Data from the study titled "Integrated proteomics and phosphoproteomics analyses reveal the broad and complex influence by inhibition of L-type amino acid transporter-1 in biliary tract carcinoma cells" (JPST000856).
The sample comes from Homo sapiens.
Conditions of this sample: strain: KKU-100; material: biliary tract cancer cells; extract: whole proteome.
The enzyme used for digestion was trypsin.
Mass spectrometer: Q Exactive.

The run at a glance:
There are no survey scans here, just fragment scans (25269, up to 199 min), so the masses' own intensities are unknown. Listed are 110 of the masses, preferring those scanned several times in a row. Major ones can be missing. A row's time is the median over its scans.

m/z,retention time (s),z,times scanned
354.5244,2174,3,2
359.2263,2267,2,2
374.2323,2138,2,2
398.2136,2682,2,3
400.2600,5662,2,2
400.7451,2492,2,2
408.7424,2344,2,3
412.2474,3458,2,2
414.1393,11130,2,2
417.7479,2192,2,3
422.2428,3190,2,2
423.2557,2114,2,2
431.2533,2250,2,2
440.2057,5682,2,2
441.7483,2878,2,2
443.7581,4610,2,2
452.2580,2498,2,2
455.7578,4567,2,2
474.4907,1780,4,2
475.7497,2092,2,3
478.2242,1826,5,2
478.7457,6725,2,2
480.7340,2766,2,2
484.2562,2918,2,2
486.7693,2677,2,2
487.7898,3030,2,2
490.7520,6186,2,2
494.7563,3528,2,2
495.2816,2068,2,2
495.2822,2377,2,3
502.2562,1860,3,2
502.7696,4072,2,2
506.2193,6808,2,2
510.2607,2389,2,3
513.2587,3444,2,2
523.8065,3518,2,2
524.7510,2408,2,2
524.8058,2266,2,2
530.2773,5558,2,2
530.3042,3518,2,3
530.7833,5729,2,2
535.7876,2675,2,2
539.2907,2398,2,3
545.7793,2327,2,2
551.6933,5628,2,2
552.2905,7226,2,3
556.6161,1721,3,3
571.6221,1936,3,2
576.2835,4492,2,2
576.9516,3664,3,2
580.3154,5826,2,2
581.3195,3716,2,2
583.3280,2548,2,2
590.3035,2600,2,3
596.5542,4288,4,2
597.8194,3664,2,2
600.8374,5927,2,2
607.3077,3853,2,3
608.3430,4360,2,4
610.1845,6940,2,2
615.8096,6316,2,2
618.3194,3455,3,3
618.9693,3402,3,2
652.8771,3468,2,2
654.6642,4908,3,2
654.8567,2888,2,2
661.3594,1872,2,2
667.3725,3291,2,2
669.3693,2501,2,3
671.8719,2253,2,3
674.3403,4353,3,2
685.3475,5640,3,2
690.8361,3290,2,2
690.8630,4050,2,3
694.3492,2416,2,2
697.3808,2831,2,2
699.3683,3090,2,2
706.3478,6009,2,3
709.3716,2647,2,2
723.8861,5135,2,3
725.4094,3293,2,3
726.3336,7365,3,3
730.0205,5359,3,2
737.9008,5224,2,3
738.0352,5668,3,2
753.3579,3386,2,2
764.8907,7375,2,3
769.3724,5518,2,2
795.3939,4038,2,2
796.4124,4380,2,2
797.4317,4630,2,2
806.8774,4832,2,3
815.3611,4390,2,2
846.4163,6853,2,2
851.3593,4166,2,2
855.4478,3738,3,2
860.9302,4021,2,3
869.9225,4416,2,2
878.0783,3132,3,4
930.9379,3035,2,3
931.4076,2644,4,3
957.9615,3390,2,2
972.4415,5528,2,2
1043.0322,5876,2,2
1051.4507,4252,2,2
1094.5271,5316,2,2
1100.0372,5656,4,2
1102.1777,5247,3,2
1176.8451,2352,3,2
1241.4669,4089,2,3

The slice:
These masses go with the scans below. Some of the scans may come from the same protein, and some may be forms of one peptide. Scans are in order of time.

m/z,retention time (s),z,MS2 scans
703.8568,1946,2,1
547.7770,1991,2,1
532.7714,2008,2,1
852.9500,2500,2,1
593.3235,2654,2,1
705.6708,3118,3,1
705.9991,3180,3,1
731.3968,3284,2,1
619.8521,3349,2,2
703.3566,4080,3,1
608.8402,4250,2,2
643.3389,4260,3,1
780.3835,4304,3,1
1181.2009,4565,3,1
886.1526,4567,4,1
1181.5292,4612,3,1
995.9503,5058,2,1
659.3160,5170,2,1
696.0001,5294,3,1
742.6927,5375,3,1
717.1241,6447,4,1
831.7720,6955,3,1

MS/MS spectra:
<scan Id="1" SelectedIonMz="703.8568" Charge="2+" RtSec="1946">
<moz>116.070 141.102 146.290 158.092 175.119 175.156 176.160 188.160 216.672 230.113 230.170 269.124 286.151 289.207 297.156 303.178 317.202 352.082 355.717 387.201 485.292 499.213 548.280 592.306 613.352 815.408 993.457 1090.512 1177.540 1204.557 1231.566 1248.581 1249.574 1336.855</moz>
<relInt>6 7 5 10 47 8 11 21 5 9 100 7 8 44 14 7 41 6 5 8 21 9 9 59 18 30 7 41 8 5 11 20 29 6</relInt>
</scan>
Labelled peaks:
mz,ion
158.092,y1-NH3
175.119,y1
230.113,TQ internal
230.170,intact tag
286.151,y2-NH3
289.207,a1
297.156,PAQ internal
303.178,y2
317.202,b1
387.201,y3-NH3
485.292,b3
499.213,PAQSD internal
592.306,y5
613.352,b4
815.408,b6
993.457,y9
1090.512,y10
Putative peptide: [TMT6plex]-SPAQSDSTTQR [99%]
From: AF4/FMR2 family member 4 (AFF4, Q9UHB7)

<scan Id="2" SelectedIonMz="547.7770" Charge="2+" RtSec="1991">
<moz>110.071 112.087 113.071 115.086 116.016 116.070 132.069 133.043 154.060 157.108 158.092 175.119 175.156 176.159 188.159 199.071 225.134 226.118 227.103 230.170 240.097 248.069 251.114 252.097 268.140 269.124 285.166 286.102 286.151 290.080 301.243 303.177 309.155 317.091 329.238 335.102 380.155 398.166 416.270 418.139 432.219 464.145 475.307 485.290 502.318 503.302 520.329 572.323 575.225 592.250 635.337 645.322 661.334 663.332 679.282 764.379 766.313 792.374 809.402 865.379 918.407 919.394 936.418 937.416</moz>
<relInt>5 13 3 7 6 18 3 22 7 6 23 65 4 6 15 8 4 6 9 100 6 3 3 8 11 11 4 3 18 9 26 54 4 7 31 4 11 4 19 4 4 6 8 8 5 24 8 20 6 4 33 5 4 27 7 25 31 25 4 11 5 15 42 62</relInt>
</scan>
Labelled peaks:
mz,ion
112.087,imm. R-NH3
133.043,imm. C(cam)
157.108,y1-H2O
158.092,y1-NH3
175.119,y1
230.170,intact tag
248.069,SC[Carbamidomethyl] internal
285.166,y2-H2O
286.151,y2-NH3
290.080,C[Carbamidomethyl]E internal
301.243,a1
303.177,y2
317.091,SSC[Carbamidomethyl]-H2O internal
329.238,b1
335.102,SSC[Carbamidomethyl] internal
416.270,b2
418.139,C[Carbamidomethyl]EQ internal
432.219,y3
464.145,SSC[Carbamidomethyl]E internal
475.307,a3
485.290,b3-H2O
503.302,b3
575.225,y4-NH3
592.250,y4
635.337,a4
645.322,b4-H2O
663.332,b4
679.282,y5
764.379,a5
766.313,y6
792.374,b5
Putative peptide: [TMT6plex]-VSSC[Carbamidomethyl]EQR [99%]
From: Palladin (PALLD, Q8WX93)

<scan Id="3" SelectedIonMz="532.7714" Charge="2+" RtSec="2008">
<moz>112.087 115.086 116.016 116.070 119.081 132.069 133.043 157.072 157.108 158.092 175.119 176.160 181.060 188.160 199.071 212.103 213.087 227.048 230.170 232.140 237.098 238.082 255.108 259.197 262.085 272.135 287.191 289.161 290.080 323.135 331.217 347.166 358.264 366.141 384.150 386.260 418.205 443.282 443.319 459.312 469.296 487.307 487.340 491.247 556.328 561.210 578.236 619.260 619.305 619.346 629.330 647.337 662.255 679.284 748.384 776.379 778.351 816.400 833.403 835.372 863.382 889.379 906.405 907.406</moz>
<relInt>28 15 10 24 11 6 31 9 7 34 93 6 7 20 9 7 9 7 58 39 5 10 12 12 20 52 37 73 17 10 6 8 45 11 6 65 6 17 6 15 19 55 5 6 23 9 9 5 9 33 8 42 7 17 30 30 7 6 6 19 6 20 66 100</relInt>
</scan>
Labelled peaks:
mz,ion
112.087,imm. R-NH3
133.043,imm. C(cam)
157.108,y1-H2O
158.092,y1-NH3
175.119,y1
230.170,intact tag
259.197,a1
262.085,TC[Carbamidomethyl] internal
272.135,y2-NH3
287.191,b1
289.161,y2
290.080,C[Carbamidomethyl]E internal
358.264,a2
386.260,b2
418.205,y3
459.312,a3
469.296,b3-H2O
487.307,b3
561.210,y4-NH3
578.236,y4
619.346,a4
629.330,b4-H2O
647.337,b4
662.255,y5-NH3
679.284,y5
748.384,a5
776.379,b5
778.351,y6
Putative peptide: [TMT6plex]-GVTC[Carbamidomethyl]ENR [99%]
From: Ribosomal biogenesis protein LAS1L (LAS1L, Q9Y4W2)

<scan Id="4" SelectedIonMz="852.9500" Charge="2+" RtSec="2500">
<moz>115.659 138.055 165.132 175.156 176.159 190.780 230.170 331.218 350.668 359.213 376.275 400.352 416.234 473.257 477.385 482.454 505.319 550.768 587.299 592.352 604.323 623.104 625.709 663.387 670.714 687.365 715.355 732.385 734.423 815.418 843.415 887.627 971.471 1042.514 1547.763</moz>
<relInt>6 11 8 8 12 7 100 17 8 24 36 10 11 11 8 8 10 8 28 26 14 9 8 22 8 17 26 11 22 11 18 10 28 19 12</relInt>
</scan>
Labelled peaks:
mz,ion
230.170,intact tag
331.218,a1
359.213,b1
376.275,y1
416.234,b2
473.257,b3
505.319,y2
587.299,b4
592.352,y3
663.387,y4
687.365,a5
715.355,b5
734.423,y5
815.418,a6
843.415,b6
971.471,b7
1042.514,b8
Putative peptide: [TMT6plex]-EGGNQQQAASEK[TMT6plex] [99%]
From: Golgin subfamily A member 4 (GOLGA4, Q13439)

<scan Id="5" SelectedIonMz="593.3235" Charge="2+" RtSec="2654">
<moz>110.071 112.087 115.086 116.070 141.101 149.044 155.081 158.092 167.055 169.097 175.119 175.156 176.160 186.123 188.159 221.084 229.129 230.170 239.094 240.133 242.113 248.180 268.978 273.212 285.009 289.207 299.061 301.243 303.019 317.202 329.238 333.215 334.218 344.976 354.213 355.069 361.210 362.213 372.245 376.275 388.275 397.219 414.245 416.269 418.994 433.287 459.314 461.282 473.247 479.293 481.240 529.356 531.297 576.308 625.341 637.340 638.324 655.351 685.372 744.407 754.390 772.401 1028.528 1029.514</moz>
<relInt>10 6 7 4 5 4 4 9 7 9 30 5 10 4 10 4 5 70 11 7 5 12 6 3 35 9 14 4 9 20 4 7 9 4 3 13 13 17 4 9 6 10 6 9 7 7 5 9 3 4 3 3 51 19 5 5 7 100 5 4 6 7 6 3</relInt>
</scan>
Labelled peaks:
mz,ion
112.087,imm. R-NH3
141.101,PA-CO internal
155.081,PG internal
158.092,y1-NH3
169.097,PA internal
175.119,y1
229.129,y2-NH3
230.170,intact tag
240.133,PAA internal
242.113,PGS internal
289.207,a1
317.202,b1
388.275,a2
397.219,y4-NH3
414.245,y4
416.269,b2
481.240,PGSPAA internal
531.297,b3
637.340,y7-H2O
638.324,y7-NH3
655.351,y7
685.372,b5
744.407,a6
754.390,b6-H2O
772.401,b6
Putative peptide: [TMT6plex]-SVDPGSPAAR [99%]
From: Isoform 3 of Na(+)/H(+) exchange regulatory cofactor NHE-RF2 (NHERF2, Q15599-3) (or a close relative)

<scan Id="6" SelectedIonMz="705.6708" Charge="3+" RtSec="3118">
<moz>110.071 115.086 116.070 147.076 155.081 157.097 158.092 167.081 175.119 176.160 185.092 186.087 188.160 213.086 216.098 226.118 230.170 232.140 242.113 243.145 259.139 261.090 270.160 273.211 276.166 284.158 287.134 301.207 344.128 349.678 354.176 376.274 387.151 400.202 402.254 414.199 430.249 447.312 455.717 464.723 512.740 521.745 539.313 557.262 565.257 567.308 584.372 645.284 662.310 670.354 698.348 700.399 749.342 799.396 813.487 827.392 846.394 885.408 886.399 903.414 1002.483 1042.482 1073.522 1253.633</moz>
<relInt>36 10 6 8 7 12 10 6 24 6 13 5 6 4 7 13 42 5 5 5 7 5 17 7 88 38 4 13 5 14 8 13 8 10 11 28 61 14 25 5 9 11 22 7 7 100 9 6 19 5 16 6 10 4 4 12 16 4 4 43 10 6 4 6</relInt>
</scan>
Labelled peaks:
mz,ion
110.071,imm. H
155.081,GP internal
157.097,VG internal
158.092,y1-NH3
167.081,PS-H2O internal
175.119,y1
185.092,PS internal
186.087,NA internal
216.098,TN internal
230.170,intact tag
242.113,GPS internal
259.139,y2-NH3
261.090,ME internal
273.211,a1
276.166,y2
284.158,b3++
287.134,TNA internal
301.207,b1
349.678,b4++
387.151,PSSD internal
402.254,a2
414.199,b5++
430.249,b2
455.717,b6-H2O++
464.723,b6++
512.740,b7-H2O++
521.745,b7++
539.313,a3
557.262,b8++
565.257,y5
567.308,b3
645.284,y6-NH3
662.310,y6
670.354,a4
698.348,b4
749.342,y7
799.396,a5
827.392,b5
846.394,y8
885.408,y9-H2O
903.414,y9
1002.483,y10
1042.482,b7
1073.522,y11
Putative peptide: [TMT6plex]-AEHMETNAVGPSPSSDTR [99%]
From: Myosin phosphatase Rho-interacting protein (MPRIP, Q6WCQ1)

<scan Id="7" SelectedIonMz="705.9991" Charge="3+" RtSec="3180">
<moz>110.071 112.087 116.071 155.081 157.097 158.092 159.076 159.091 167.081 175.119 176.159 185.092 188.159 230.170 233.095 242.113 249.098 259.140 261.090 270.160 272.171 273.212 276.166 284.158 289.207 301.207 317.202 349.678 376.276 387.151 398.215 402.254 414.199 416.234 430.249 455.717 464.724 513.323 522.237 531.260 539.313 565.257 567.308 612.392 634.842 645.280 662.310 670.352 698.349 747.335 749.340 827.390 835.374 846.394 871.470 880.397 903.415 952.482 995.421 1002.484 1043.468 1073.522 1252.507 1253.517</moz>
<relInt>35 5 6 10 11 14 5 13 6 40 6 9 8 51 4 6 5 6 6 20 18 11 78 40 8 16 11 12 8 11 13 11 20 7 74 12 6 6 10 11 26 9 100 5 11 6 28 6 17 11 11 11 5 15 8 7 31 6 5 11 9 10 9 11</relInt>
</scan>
Against scan 6, this peptide measures about 0.98 Da heavier. Shared peaks include scan 6's y2, y5, y6, y7, y8, y9, y10 and y11. Moved by the same mass, divided by the ion's charge: that scan's b7 to 1043.468, b7++ to 522.237.
Labelled peaks:
mz,ion
110.071,imm. H
112.087,imm. R-NH3
155.081,GP internal
157.097,VG internal
158.092,y1-NH3
167.081,PS-H2O internal
175.119,y1
185.092,PS internal
230.170,intact tag
233.095,ME-CO internal
242.113,GPS internal
259.140,y2-NH3
261.090,ME internal
273.212,a1
276.166,y2
284.158,b3++
301.207,b1
349.678,b4++
387.151,PSSD internal
402.254,a2
414.199,b5++
430.249,b2
455.717,b6-H2O++
464.724,b6++
522.237,b7++
539.313,a3
565.257,y5
567.308,b3
645.280,y6-NH3
662.310,y6
670.352,a4
698.349,b4
749.340,y7
827.390,b5
846.394,y8
903.415,y9
1002.484,y10
1043.468,b7
1073.522,y11
Putative peptide: [TMT6plex]-AEHMETN[Deamidated]AVGPSPSSDTR [99%]
From: Myosin phosphatase Rho-interacting protein (MPRIP, Q6WCQ1)

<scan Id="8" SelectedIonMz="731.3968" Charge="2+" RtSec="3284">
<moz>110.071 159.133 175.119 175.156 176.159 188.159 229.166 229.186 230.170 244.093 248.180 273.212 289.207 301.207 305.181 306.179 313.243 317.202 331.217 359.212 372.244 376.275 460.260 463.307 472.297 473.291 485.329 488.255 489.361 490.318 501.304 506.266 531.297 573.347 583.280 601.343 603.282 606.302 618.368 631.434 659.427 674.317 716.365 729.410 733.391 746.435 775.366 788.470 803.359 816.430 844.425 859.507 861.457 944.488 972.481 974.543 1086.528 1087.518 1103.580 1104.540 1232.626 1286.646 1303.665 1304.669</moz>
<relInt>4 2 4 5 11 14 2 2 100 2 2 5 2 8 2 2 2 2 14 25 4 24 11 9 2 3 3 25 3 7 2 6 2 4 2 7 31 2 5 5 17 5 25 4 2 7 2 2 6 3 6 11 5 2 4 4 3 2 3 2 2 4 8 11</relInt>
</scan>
Labelled peaks:
mz,ion
230.170,intact tag
331.217,a1
359.212,b1
376.275,y1
460.260,a2
473.291,y2-NH3
488.255,b2
490.318,y2
573.347,a3
601.343,b3
716.365,b4
729.410,y4-NH3
746.435,y4
816.430,a5
844.425,b5
861.457,y5
944.488,a6
972.481,b6
974.543,y6
1086.528,b7
1103.580,y7
Putative peptide: [TMT6plex]-EELDQQNK[TMT6plex] [90%]
From: Golgin subfamily A member 4 (GOLGA4, Q13439)

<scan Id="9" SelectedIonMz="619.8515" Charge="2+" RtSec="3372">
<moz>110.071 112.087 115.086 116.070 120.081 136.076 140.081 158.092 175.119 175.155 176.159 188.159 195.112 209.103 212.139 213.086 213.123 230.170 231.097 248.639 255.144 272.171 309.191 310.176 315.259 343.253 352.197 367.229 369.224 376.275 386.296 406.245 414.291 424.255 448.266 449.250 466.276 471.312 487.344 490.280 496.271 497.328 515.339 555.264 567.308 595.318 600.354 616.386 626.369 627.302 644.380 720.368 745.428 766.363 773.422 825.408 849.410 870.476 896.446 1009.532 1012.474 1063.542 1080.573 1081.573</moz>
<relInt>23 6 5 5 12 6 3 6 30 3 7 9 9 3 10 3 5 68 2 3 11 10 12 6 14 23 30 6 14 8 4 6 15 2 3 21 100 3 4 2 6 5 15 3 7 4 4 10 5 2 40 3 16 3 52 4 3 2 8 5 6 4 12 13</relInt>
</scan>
Labelled peaks:
mz,ion
112.087,imm. R-NH3
158.092,y1-NH3
175.119,y1
195.112,PP internal
213.086,TE-H2O internal
230.170,intact tag
231.097,TE internal
255.144,y2-NH3
272.171,y2
315.259,a1
343.253,b1
352.197,y3-NH3
369.224,y3
386.296,a2
414.291,b2
448.266,y4-H2O
449.250,y4-NH3
466.276,y4
487.344,a3
497.328,b3-H2O
515.339,b3
595.318,y5
616.386,a4
626.369,b4-H2O
644.380,b4
745.428,a5
773.422,b5
825.408,y7
870.476,b6
896.446,y8
Putative peptide: [TMT6plex]-LATEEPPPR [99%]
From: CUB domain-containing protein 1 (CDCP1, Q9H5V8)

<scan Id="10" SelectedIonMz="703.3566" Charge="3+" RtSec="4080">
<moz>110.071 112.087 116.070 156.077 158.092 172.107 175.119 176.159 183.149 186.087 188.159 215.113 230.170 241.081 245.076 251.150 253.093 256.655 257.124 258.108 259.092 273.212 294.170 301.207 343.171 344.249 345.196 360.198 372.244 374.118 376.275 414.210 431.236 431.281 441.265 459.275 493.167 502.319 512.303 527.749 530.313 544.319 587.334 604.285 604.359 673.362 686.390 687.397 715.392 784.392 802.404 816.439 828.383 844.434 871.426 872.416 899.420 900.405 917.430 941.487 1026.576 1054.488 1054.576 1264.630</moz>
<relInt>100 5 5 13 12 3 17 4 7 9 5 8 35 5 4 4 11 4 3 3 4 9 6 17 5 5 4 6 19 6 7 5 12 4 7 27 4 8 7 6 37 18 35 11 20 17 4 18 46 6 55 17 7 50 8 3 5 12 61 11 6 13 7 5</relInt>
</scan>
Labelled peaks:
mz,ion
110.071,imm. H
112.087,imm. R-NH3
158.092,y1-NH3
175.119,y1
186.087,GQ internal
215.113,y2-NH3
230.170,intact tag
241.081,EE-H2O internal
245.076,N[Deamidated]E internal
251.150,LH internal
253.093,HN[Deamidated] internal
257.124,AGQ internal
258.108,QE internal
259.092,EE internal
273.212,a1
301.207,b1
343.171,y4-NH3
344.249,a2
360.198,y4
372.244,b2
374.118,N[Deamidated]EE internal
414.210,y5-NH3
431.236,y5
431.281,a3
441.265,b3-H2O
459.275,b3
502.319,a4
512.303,b4-H2O
527.749,y10++
530.313,b4
544.319,y6
587.334,b5
673.362,y7
687.397,a6
715.392,b6
784.392,y8-H2O
802.404,y8
816.439,a7
844.434,b7
899.420,y9-H2O
900.405,y9-NH3
917.430,y9
941.487,b8
1026.576,a9
1054.488,y10
1054.576,b9
1264.630,y12
Putative peptide: [TMT6plex]-AASAGQEPLHN[Deamidated]EELAGAGR [99%]
From: DDRGK domain-containing protein 1 (DDRGK1, Q96HY6)

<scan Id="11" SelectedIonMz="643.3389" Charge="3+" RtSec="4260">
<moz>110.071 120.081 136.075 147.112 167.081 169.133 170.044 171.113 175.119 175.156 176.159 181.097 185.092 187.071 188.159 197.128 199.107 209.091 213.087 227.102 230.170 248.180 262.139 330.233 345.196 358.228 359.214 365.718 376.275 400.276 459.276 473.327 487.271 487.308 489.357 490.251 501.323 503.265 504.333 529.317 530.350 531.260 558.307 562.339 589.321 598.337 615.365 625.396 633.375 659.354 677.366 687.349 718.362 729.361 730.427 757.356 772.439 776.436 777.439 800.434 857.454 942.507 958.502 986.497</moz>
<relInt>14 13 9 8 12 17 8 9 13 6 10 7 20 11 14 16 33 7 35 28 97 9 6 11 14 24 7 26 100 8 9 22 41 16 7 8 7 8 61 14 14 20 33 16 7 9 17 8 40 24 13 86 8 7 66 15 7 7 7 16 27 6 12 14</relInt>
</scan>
Labelled peaks:
mz,ion
171.113,LG internal
185.092,PD-CO internal
187.071,GE internal
199.107,EP-CO internal
209.091,EP-H2O internal
213.087,PD internal
227.102,EP internal
230.170,intact tag
330.233,a1
358.228,b1
365.718,y4++
376.275,y1
459.276,a2
487.271,b2
487.308,y2-NH3
504.333,y2
558.307,b3
615.365,y3-H2O
633.375,y3
659.354,a4
687.349,b4
730.427,y4
772.439,a5
800.434,b5
857.454,b6
942.507,y6
958.502,a7
986.497,b7
Putative peptide: [TMT6plex]-QEAELGEPDPEQK[TMT6plex] [99%]
From: Myosin phosphatase Rho-interacting protein (MPRIP, Q6WCQ1)

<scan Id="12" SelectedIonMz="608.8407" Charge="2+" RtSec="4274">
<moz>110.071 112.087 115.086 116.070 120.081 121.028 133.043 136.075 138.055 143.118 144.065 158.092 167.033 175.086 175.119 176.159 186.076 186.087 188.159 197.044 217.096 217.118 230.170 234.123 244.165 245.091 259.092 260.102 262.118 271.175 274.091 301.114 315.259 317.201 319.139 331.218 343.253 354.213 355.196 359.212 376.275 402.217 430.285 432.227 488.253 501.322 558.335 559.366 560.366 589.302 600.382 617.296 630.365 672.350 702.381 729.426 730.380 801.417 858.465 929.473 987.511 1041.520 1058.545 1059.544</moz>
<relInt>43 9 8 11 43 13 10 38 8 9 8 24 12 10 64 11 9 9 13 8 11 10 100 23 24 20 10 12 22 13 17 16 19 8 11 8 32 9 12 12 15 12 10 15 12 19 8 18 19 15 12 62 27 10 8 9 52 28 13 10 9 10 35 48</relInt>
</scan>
Labelled peaks:
mz,ion
112.087,imm. R-NH3
158.092,y1-NH3
175.119,y1
230.170,intact tag
271.175,y2-NH3
331.218,a1
359.212,b1
488.253,b2
589.302,a3
600.382,y5
617.296,b3
702.381,a4
729.426,y6
730.380,b4
801.417,b5
858.465,y7
929.473,b6
Putative peptide: [TMT6plex]-EEEIAQLR [99%]
From: Golgin subfamily A member 4 (GOLGA4, Q13439)

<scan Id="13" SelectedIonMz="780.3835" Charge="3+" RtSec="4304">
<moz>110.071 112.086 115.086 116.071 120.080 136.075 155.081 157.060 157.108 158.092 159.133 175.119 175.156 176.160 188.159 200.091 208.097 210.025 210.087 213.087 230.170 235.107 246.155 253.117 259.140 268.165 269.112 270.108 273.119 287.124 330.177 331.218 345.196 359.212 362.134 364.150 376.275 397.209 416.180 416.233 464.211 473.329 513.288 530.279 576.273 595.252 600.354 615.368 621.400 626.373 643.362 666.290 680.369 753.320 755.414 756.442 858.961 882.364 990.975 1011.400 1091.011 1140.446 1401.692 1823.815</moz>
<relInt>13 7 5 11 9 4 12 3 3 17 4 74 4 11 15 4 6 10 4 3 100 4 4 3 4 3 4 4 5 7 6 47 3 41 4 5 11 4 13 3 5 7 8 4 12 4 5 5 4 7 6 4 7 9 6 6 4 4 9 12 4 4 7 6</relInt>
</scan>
Labelled peaks:
mz,ion
112.086,imm. R-NH3
155.081,PG internal
157.108,y1-H2O
158.092,y1-NH3
175.119,y1
230.170,intact tag
268.165,PGL internal
273.119,y2-NH3
331.218,a1
359.212,b1
397.209,PGLE internal
464.211,y4
513.288,b3
595.252,y5
600.354,b7++
626.373,b4
666.290,y6
753.320,y7
755.414,b5
882.364,y8
990.975,y16++
1011.400,y9
1140.446,y10
Putative peptide: [TMT6plex]-EPGLESK[TMT6plex]EEESAMSSDR [99%]
From: Myosin phosphatase Rho-interacting protein (MPRIP, Q6WCQ1)

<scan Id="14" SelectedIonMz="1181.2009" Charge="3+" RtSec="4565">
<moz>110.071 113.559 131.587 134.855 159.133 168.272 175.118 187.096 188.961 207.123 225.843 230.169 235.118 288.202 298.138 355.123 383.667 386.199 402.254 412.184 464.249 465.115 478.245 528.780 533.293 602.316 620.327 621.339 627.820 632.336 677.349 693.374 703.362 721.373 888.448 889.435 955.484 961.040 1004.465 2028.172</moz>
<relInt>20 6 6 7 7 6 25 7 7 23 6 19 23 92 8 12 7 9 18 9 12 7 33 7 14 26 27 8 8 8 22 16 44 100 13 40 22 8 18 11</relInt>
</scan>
Labelled peaks:
mz,ion
110.071,imm. H
175.118,y1
207.123,PH-CO internal
230.169,intact tag
235.118,PH internal
288.202,y2
298.138,AEP internal
386.199,y3-NH3
402.254,b2
412.184,PAEN internal
478.245,b7++
533.293,b3
602.316,b4-H2O
620.327,b4
627.820,b10++
632.336,y6
693.374,a5
703.362,b5-H2O
721.373,b5
889.435,y9
955.484,b7
Putative peptide: [TMT6plex]-TAMSTPHVAEPAENEQDEQDENGAEASADLR [90%]
From: Moesin (MSN, P26038)

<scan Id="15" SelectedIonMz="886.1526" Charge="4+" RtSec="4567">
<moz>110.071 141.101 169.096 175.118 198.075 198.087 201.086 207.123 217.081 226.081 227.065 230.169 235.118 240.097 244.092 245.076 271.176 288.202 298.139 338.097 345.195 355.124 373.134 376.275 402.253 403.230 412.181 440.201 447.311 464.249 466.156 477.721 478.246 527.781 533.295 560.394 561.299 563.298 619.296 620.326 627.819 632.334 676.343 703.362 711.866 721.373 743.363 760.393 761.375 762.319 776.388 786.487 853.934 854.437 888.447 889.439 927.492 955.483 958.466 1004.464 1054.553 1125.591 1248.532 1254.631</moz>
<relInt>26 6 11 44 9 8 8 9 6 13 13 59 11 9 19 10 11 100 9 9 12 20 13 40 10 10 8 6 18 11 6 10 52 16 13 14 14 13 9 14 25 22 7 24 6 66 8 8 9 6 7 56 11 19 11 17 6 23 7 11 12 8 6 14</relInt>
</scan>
Same neutral mass as scan 14, in a different charge state and at about the same time. Recurring here: scan 14's b5, b7, b7++, b10++, y1, y2, y6 and y9.
Labelled peaks:
mz,ion
110.071,imm. H
141.101,PA-CO internal
169.096,PA internal
175.118,y1
201.086,AE internal
207.123,PH-CO internal
217.081,DE-CO internal
226.081,EN-H2O internal
227.065,DE-H2O internal
230.169,intact tag
235.118,PH internal
244.092,EN internal
245.076,DE internal
271.176,y2-NH3
288.202,y2
298.139,AEP internal
355.124,ENE-H2O internal
373.134,ENE internal
402.253,b2
403.230,y3
412.181,PAEN internal
478.246,b7++
527.781,b8++
533.295,b3
561.299,y5
563.298,b9++
620.326,b4
627.819,b10++
632.334,y6
676.343,b11++
703.362,b5-H2O
711.866,b12++
721.373,b5
743.363,y7-H2O
761.375,y7
776.388,b13++
889.439,y9
927.492,a7
955.483,b7
1054.553,b8
1125.591,b9
1254.631,b10
Putative peptide: [TMT6plex]-TAMSTPHVAEPAENEQDEQDENGAEASADLR [99%]
From: Moesin (MSN, P26038)

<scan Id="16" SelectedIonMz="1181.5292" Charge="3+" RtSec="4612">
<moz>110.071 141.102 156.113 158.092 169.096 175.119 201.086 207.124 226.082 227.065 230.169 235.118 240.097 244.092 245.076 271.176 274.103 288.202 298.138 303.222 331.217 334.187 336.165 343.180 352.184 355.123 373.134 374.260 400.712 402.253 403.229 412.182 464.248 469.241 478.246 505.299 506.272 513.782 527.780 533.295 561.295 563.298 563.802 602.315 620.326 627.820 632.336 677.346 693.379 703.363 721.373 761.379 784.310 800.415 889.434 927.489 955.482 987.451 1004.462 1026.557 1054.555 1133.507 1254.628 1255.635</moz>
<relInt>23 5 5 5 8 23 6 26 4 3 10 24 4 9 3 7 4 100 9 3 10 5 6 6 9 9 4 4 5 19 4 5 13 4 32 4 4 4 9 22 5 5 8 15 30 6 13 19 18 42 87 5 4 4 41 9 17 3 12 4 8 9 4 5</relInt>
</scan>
Relative to scan 15, the neutral mass is about 0.98 Da heavier. Recurring here: scan 15's b10++, y1, y2, y3, y5, y6, y7 and y9.
Labelled peaks:
mz,ion
110.071,imm. H
141.102,PA-CO internal
158.092,y1-NH3
169.096,PA internal
175.119,y1
201.086,AE internal
207.124,PH-CO internal
226.082,EN-H2O internal
227.065,DE-H2O internal
230.169,intact tag
235.118,PH internal
244.092,EN internal
245.076,DE internal
271.176,y2-NH3
274.103,SAD internal
288.202,y2
298.138,AEP internal
303.222,a1
331.217,b1
334.187,PHV internal
336.165,TPH internal
355.123,ENE-H2O internal
373.134,ENE internal
374.260,a2
402.253,b2
403.229,y3
412.182,PAEN internal
469.241,b7-H2O++
478.246,b7++
505.299,a3
527.780,b8++
533.295,b3
561.295,y5
563.298,b9++
602.315,b4-H2O
620.326,b4
627.820,b10++
632.336,y6
693.379,a5
703.363,b5-H2O
721.373,b5
761.379,y7
800.415,b6-H2O
889.434,y9
927.489,a7
955.482,b7
1004.462,y10
1026.557,a8
1054.555,b8
1133.507,y11
1254.628,b10
1255.635,b10 isotope
Putative peptide: [TMT6plex]-TAMSTPHVAEPAENEQDEQDEN[Deamidated]GAEASADLR [99%]
From: Moesin (MSN, P26038)

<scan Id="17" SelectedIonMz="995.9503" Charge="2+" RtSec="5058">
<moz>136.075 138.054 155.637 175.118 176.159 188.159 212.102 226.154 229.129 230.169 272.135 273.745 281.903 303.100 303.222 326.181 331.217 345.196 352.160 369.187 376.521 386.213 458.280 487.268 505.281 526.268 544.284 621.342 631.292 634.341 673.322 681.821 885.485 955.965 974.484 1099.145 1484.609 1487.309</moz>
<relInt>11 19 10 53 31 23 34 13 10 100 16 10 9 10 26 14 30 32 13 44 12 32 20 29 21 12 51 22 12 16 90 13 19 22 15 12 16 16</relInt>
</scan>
Labelled peaks:
mz,ion
175.118,y1
212.102,PN internal
230.169,intact tag
272.135,y2-NH3
303.222,a1
331.217,b1
369.187,y3-NH3
386.213,y3
505.281,b3
526.268,y5-H2O
544.284,y5
634.341,b4-H2O
673.322,y6
Putative peptide: [TMT6plex]-TSSFT[Phospho]EQLDEGTPNR [85%] / [TMT6plex]-TS[Phospho]SFTEQLDEGTPNR [5%] / [TMT6plex]-TSS[Phospho]FTEQLDEGTPNR [5%]
From: Golgin subfamily A member 4 (GOLGA4, Q13439)

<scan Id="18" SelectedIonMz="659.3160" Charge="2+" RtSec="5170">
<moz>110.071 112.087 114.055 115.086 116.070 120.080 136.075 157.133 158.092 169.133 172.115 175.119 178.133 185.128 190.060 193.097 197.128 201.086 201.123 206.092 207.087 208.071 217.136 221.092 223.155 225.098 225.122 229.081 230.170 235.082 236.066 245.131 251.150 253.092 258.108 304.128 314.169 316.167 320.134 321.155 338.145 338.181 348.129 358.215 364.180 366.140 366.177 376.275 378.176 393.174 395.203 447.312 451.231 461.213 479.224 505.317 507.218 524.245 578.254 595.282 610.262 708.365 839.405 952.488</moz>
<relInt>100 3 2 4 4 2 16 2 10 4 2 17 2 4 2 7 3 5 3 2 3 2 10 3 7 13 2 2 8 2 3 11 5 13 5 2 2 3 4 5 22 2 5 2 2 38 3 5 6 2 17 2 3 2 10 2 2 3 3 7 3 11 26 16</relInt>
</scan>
Labelled peaks:
mz,ion
110.071,imm. H
112.087,imm. R-NH3
114.055,b1
136.075,imm. Y
157.133,LA-CO internal
158.092,y1-NH3
175.119,y1
185.128,LA internal
193.097,GY-CO internal
201.086,a2
217.136,LM-CO internal
221.092,GY internal
223.155,HL-CO internal
225.098,DH-CO internal
229.081,b2
245.131,LM internal
251.150,HL internal
253.092,DH internal
258.108,AEG internal
314.169,LAE internal
316.167,MLA internal
321.155,y2-NH3
338.145,a3
338.181,y2
348.129,b3-H2O
358.215,LML internal
366.140,b3
366.177,DHL internal
378.176,y3-NH3
395.203,y3
451.231,a4
461.213,b4-H2O
479.224,b4
507.218,y4-NH3
524.245,y4
578.254,y5-NH3
595.282,y5
610.262,b5
708.365,y6
839.405,y7
952.488,y8
Putative peptide: [Acetyl]-ADHLMLAEGYR [99%]
From: Cbp/p300-interacting transactivator 4 (CITED4, Q96RK1)

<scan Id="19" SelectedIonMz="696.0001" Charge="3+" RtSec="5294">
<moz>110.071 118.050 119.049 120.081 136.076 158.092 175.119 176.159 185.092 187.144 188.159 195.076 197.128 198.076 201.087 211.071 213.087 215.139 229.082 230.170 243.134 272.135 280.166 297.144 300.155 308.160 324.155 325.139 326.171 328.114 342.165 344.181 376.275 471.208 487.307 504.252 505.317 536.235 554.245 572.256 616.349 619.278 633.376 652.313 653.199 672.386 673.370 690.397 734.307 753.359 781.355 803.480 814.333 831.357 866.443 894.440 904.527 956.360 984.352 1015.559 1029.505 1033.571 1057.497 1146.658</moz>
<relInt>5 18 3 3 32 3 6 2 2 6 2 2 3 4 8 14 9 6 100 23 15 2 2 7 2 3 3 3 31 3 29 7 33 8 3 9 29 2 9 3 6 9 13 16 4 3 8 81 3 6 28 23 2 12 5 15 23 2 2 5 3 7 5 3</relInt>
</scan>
Labelled peaks:
mz,ion
136.076,imm. Y
158.092,y1-NH3
175.119,y1
230.170,intact tag
272.135,y2-NH3
504.252,y4
619.278,y5
652.313,b4
734.307,y6
753.359,a5
781.355,b5
814.333,y7-NH3
831.357,y7
866.443,a6
894.440,b6
1029.505,a7
1057.497,b7
Putative peptide: [TMT6plex]-GYSDEIYVVPDDSQNR [99%]
From: Rho GTPase-activating protein 5 (ARHGAP5, Q13017)

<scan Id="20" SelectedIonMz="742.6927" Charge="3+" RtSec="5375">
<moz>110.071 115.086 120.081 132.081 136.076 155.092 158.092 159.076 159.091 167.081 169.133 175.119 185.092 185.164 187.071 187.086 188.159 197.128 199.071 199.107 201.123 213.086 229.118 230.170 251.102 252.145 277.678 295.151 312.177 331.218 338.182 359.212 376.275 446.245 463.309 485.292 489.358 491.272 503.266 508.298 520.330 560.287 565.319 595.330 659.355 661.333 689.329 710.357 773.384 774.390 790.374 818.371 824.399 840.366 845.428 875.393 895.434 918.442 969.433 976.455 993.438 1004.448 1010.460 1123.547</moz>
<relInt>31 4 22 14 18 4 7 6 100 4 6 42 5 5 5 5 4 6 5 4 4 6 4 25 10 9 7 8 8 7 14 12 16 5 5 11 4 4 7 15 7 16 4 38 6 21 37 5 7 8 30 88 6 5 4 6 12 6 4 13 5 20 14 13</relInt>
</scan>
Labelled peaks:
mz,ion
110.071,imm. H
158.092,y1-NH3
159.076,GE-CO internal
159.091,imm. W
167.081,SP-H2O internal
169.133,PV-CO internal
175.119,y1
185.092,SP internal
187.071,GE internal
197.128,PV internal
201.123,LD-CO internal
229.118,LD internal
230.170,intact tag
295.151,y2-NH3
312.177,y2
331.218,a1
359.212,b1
446.245,b2
491.272,y4-NH3
503.266,b3
508.298,y4
560.287,b4
595.330,y5
661.333,a5
689.329,b5
710.357,y6
790.374,a6
818.371,b6
824.399,y7
895.434,y8
976.455,a7
993.438,y9-NH3
1004.448,b7
1010.460,y9
1123.547,y10
Putative peptide: [TMT6plex]-ESGGEEWVLDANDSPVHR [99%]
From: Unconventional myosin-IXb (MYO9B, Q13459)

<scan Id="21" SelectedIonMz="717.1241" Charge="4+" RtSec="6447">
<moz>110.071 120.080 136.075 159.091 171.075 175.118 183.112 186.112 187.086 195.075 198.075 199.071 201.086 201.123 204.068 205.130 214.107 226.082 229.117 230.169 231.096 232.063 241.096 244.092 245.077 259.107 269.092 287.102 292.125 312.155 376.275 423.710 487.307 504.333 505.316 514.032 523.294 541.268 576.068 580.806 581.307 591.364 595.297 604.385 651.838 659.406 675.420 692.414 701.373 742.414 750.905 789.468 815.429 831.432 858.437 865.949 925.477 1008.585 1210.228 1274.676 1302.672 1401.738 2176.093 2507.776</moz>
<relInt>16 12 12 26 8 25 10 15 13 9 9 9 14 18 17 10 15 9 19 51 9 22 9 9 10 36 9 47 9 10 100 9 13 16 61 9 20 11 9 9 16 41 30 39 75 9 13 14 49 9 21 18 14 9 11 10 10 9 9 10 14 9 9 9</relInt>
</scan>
Labelled peaks:
mz,ion
230.169,intact tag
376.275,y1
423.710,b5++
487.307,y2-NH3
504.333,y2
591.364,y3
595.297,b8++
651.838,b9++
692.414,y4
701.373,b10++
750.905,b11++
815.429,b12++
865.949,b13++
1274.676,a9
1302.672,b9
1401.738,b10
Putative peptide: [TMT6plex]-ESREDETLLVVETEAENTSQK[TMT6plex] [99%]
From: Unconventional myosin-IXb (MYO9B, Q13459)

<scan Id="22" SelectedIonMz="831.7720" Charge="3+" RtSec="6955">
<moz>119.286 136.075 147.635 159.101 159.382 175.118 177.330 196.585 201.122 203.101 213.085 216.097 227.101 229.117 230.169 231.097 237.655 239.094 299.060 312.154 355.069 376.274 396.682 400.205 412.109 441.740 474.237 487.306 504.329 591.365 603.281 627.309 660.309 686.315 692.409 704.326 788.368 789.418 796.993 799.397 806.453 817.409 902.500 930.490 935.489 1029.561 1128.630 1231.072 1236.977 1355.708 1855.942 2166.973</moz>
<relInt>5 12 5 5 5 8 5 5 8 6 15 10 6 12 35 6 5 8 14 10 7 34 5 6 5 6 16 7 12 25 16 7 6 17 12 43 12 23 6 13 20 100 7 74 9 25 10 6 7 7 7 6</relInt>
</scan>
Relative to scan 21, the neutral mass is about 372.17 Da lighter. Recurring here: that scan's y1, y2, y3 and y4. Moved by the same mass: scan 21's b9 to 930.490 (b6 here), b10 to 1029.561 (b7 here).
Labelled peaks:
mz,ion
201.122,VE-CO internal
203.101,ET-CO internal
213.085,ET-H2O internal
216.097,NT internal
229.117,VE internal
230.169,intact tag
231.097,ET internal
376.274,y1
474.237,b2
487.306,y2-NH3
504.329,y2
591.365,y3
603.281,b3
686.315,b4-H2O
692.409,y4
704.326,b4
789.418,a5
799.397,b5-H2O
806.453,y5
817.409,b5
902.500,a6
930.490,b6
935.489,y6
1029.561,b7
1128.630,b8
Putative peptide: [TMT6plex]-EDETLLVVETEAENTSQK[TMT6plex] [99%]
From: Unconventional myosin-IXb (MYO9B, Q13459)

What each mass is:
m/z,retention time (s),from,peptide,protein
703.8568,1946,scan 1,[TMT6plex]-SPAQSDSTTQR,AFF4
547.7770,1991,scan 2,[TMT6plex]-VSSC[Carbamidomethyl]EQR,PALLD
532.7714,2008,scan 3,[TMT6plex]-GVTC[Carbamidomethyl]ENR,LAS1L
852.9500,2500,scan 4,[TMT6plex]-EGGNQQQAASEK[TMT6plex],GOLGA4
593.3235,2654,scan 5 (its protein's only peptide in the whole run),[TMT6plex]-SVDPGSPAAR,NHERF2 (or a close relative) (rests on one peptide)
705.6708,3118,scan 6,[TMT6plex]-AEHMETNAVGPSPSSDTR,MPRIP
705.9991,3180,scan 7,[TMT6plex]-AEHMETN[Deamidated]AVGPSPSSDTR,MPRIP
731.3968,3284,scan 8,[TMT6plex]-EELDQQNK[TMT6plex],GOLGA4
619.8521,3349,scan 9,[TMT6plex]-LATEEPPPR,CDCP1
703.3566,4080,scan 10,[TMT6plex]-AASAGQEPLHN[Deamidated]EELAGAGR,DDRGK1
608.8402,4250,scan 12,[TMT6plex]-EEEIAQLR,GOLGA4
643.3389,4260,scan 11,[TMT6plex]-QEAELGEPDPEQK[TMT6plex],MPRIP
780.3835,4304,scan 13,[TMT6plex]-EPGLESK[TMT6plex]EEESAMSSDR,MPRIP
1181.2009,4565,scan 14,[TMT6plex]-TAMSTPHVAEPAENEQDEQDENGAEASADLR,MSN
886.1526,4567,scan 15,[TMT6plex]-TAMSTPHVAEPAENEQDEQDENGAEASADLR,MSN
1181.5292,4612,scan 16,[TMT6plex]-TAMSTPHVAEPAENEQDEQDEN[Deamidated]GAEASADLR,MSN
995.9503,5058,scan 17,[TMT6plex]-TSSFT[Phospho]EQLDEGTPNR (site uncertain),GOLGA4
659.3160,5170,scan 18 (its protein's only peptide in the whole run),[Acetyl]-ADHLMLAEGYR,CITED4 (rests on one peptide)
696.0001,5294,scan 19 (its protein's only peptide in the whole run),[TMT6plex]-GYSDEIYVVPDDSQNR,ARHGAP5 (rests on one peptide)
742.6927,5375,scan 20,[TMT6plex]-ESGGEEWVLDANDSPVHR,MYO9B
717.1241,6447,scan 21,[TMT6plex]-ESREDETLLVVETEAENTSQK[TMT6plex],MYO9B
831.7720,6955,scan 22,[TMT6plex]-EDETLLVVETEAENTSQK[TMT6plex],MYO9B

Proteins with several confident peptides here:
- Scans 4, 8, 12 and 17: 4 peptides of Golgin subfamily A member 4 (GOLGA4, Q13439). These scans cover residues 39-53, 381-388, 1326-1337 and 1486-1493 of its 2230 residues.
- Scans 6, 7, 11 and 13: 3 peptides of Myosin phosphatase Rho-interacting protein (MPRIP, Q6WCQ1). These scans cover residues 238-254, 315-332 and 515-527 of its 1025 residues.
- Scans 20, 21 and 22: 3 peptides of Unconventional myosin-IXb (MYO9B, Q13459). These scans cover residues 70-87 and 1196-1216 of its 2157 residues.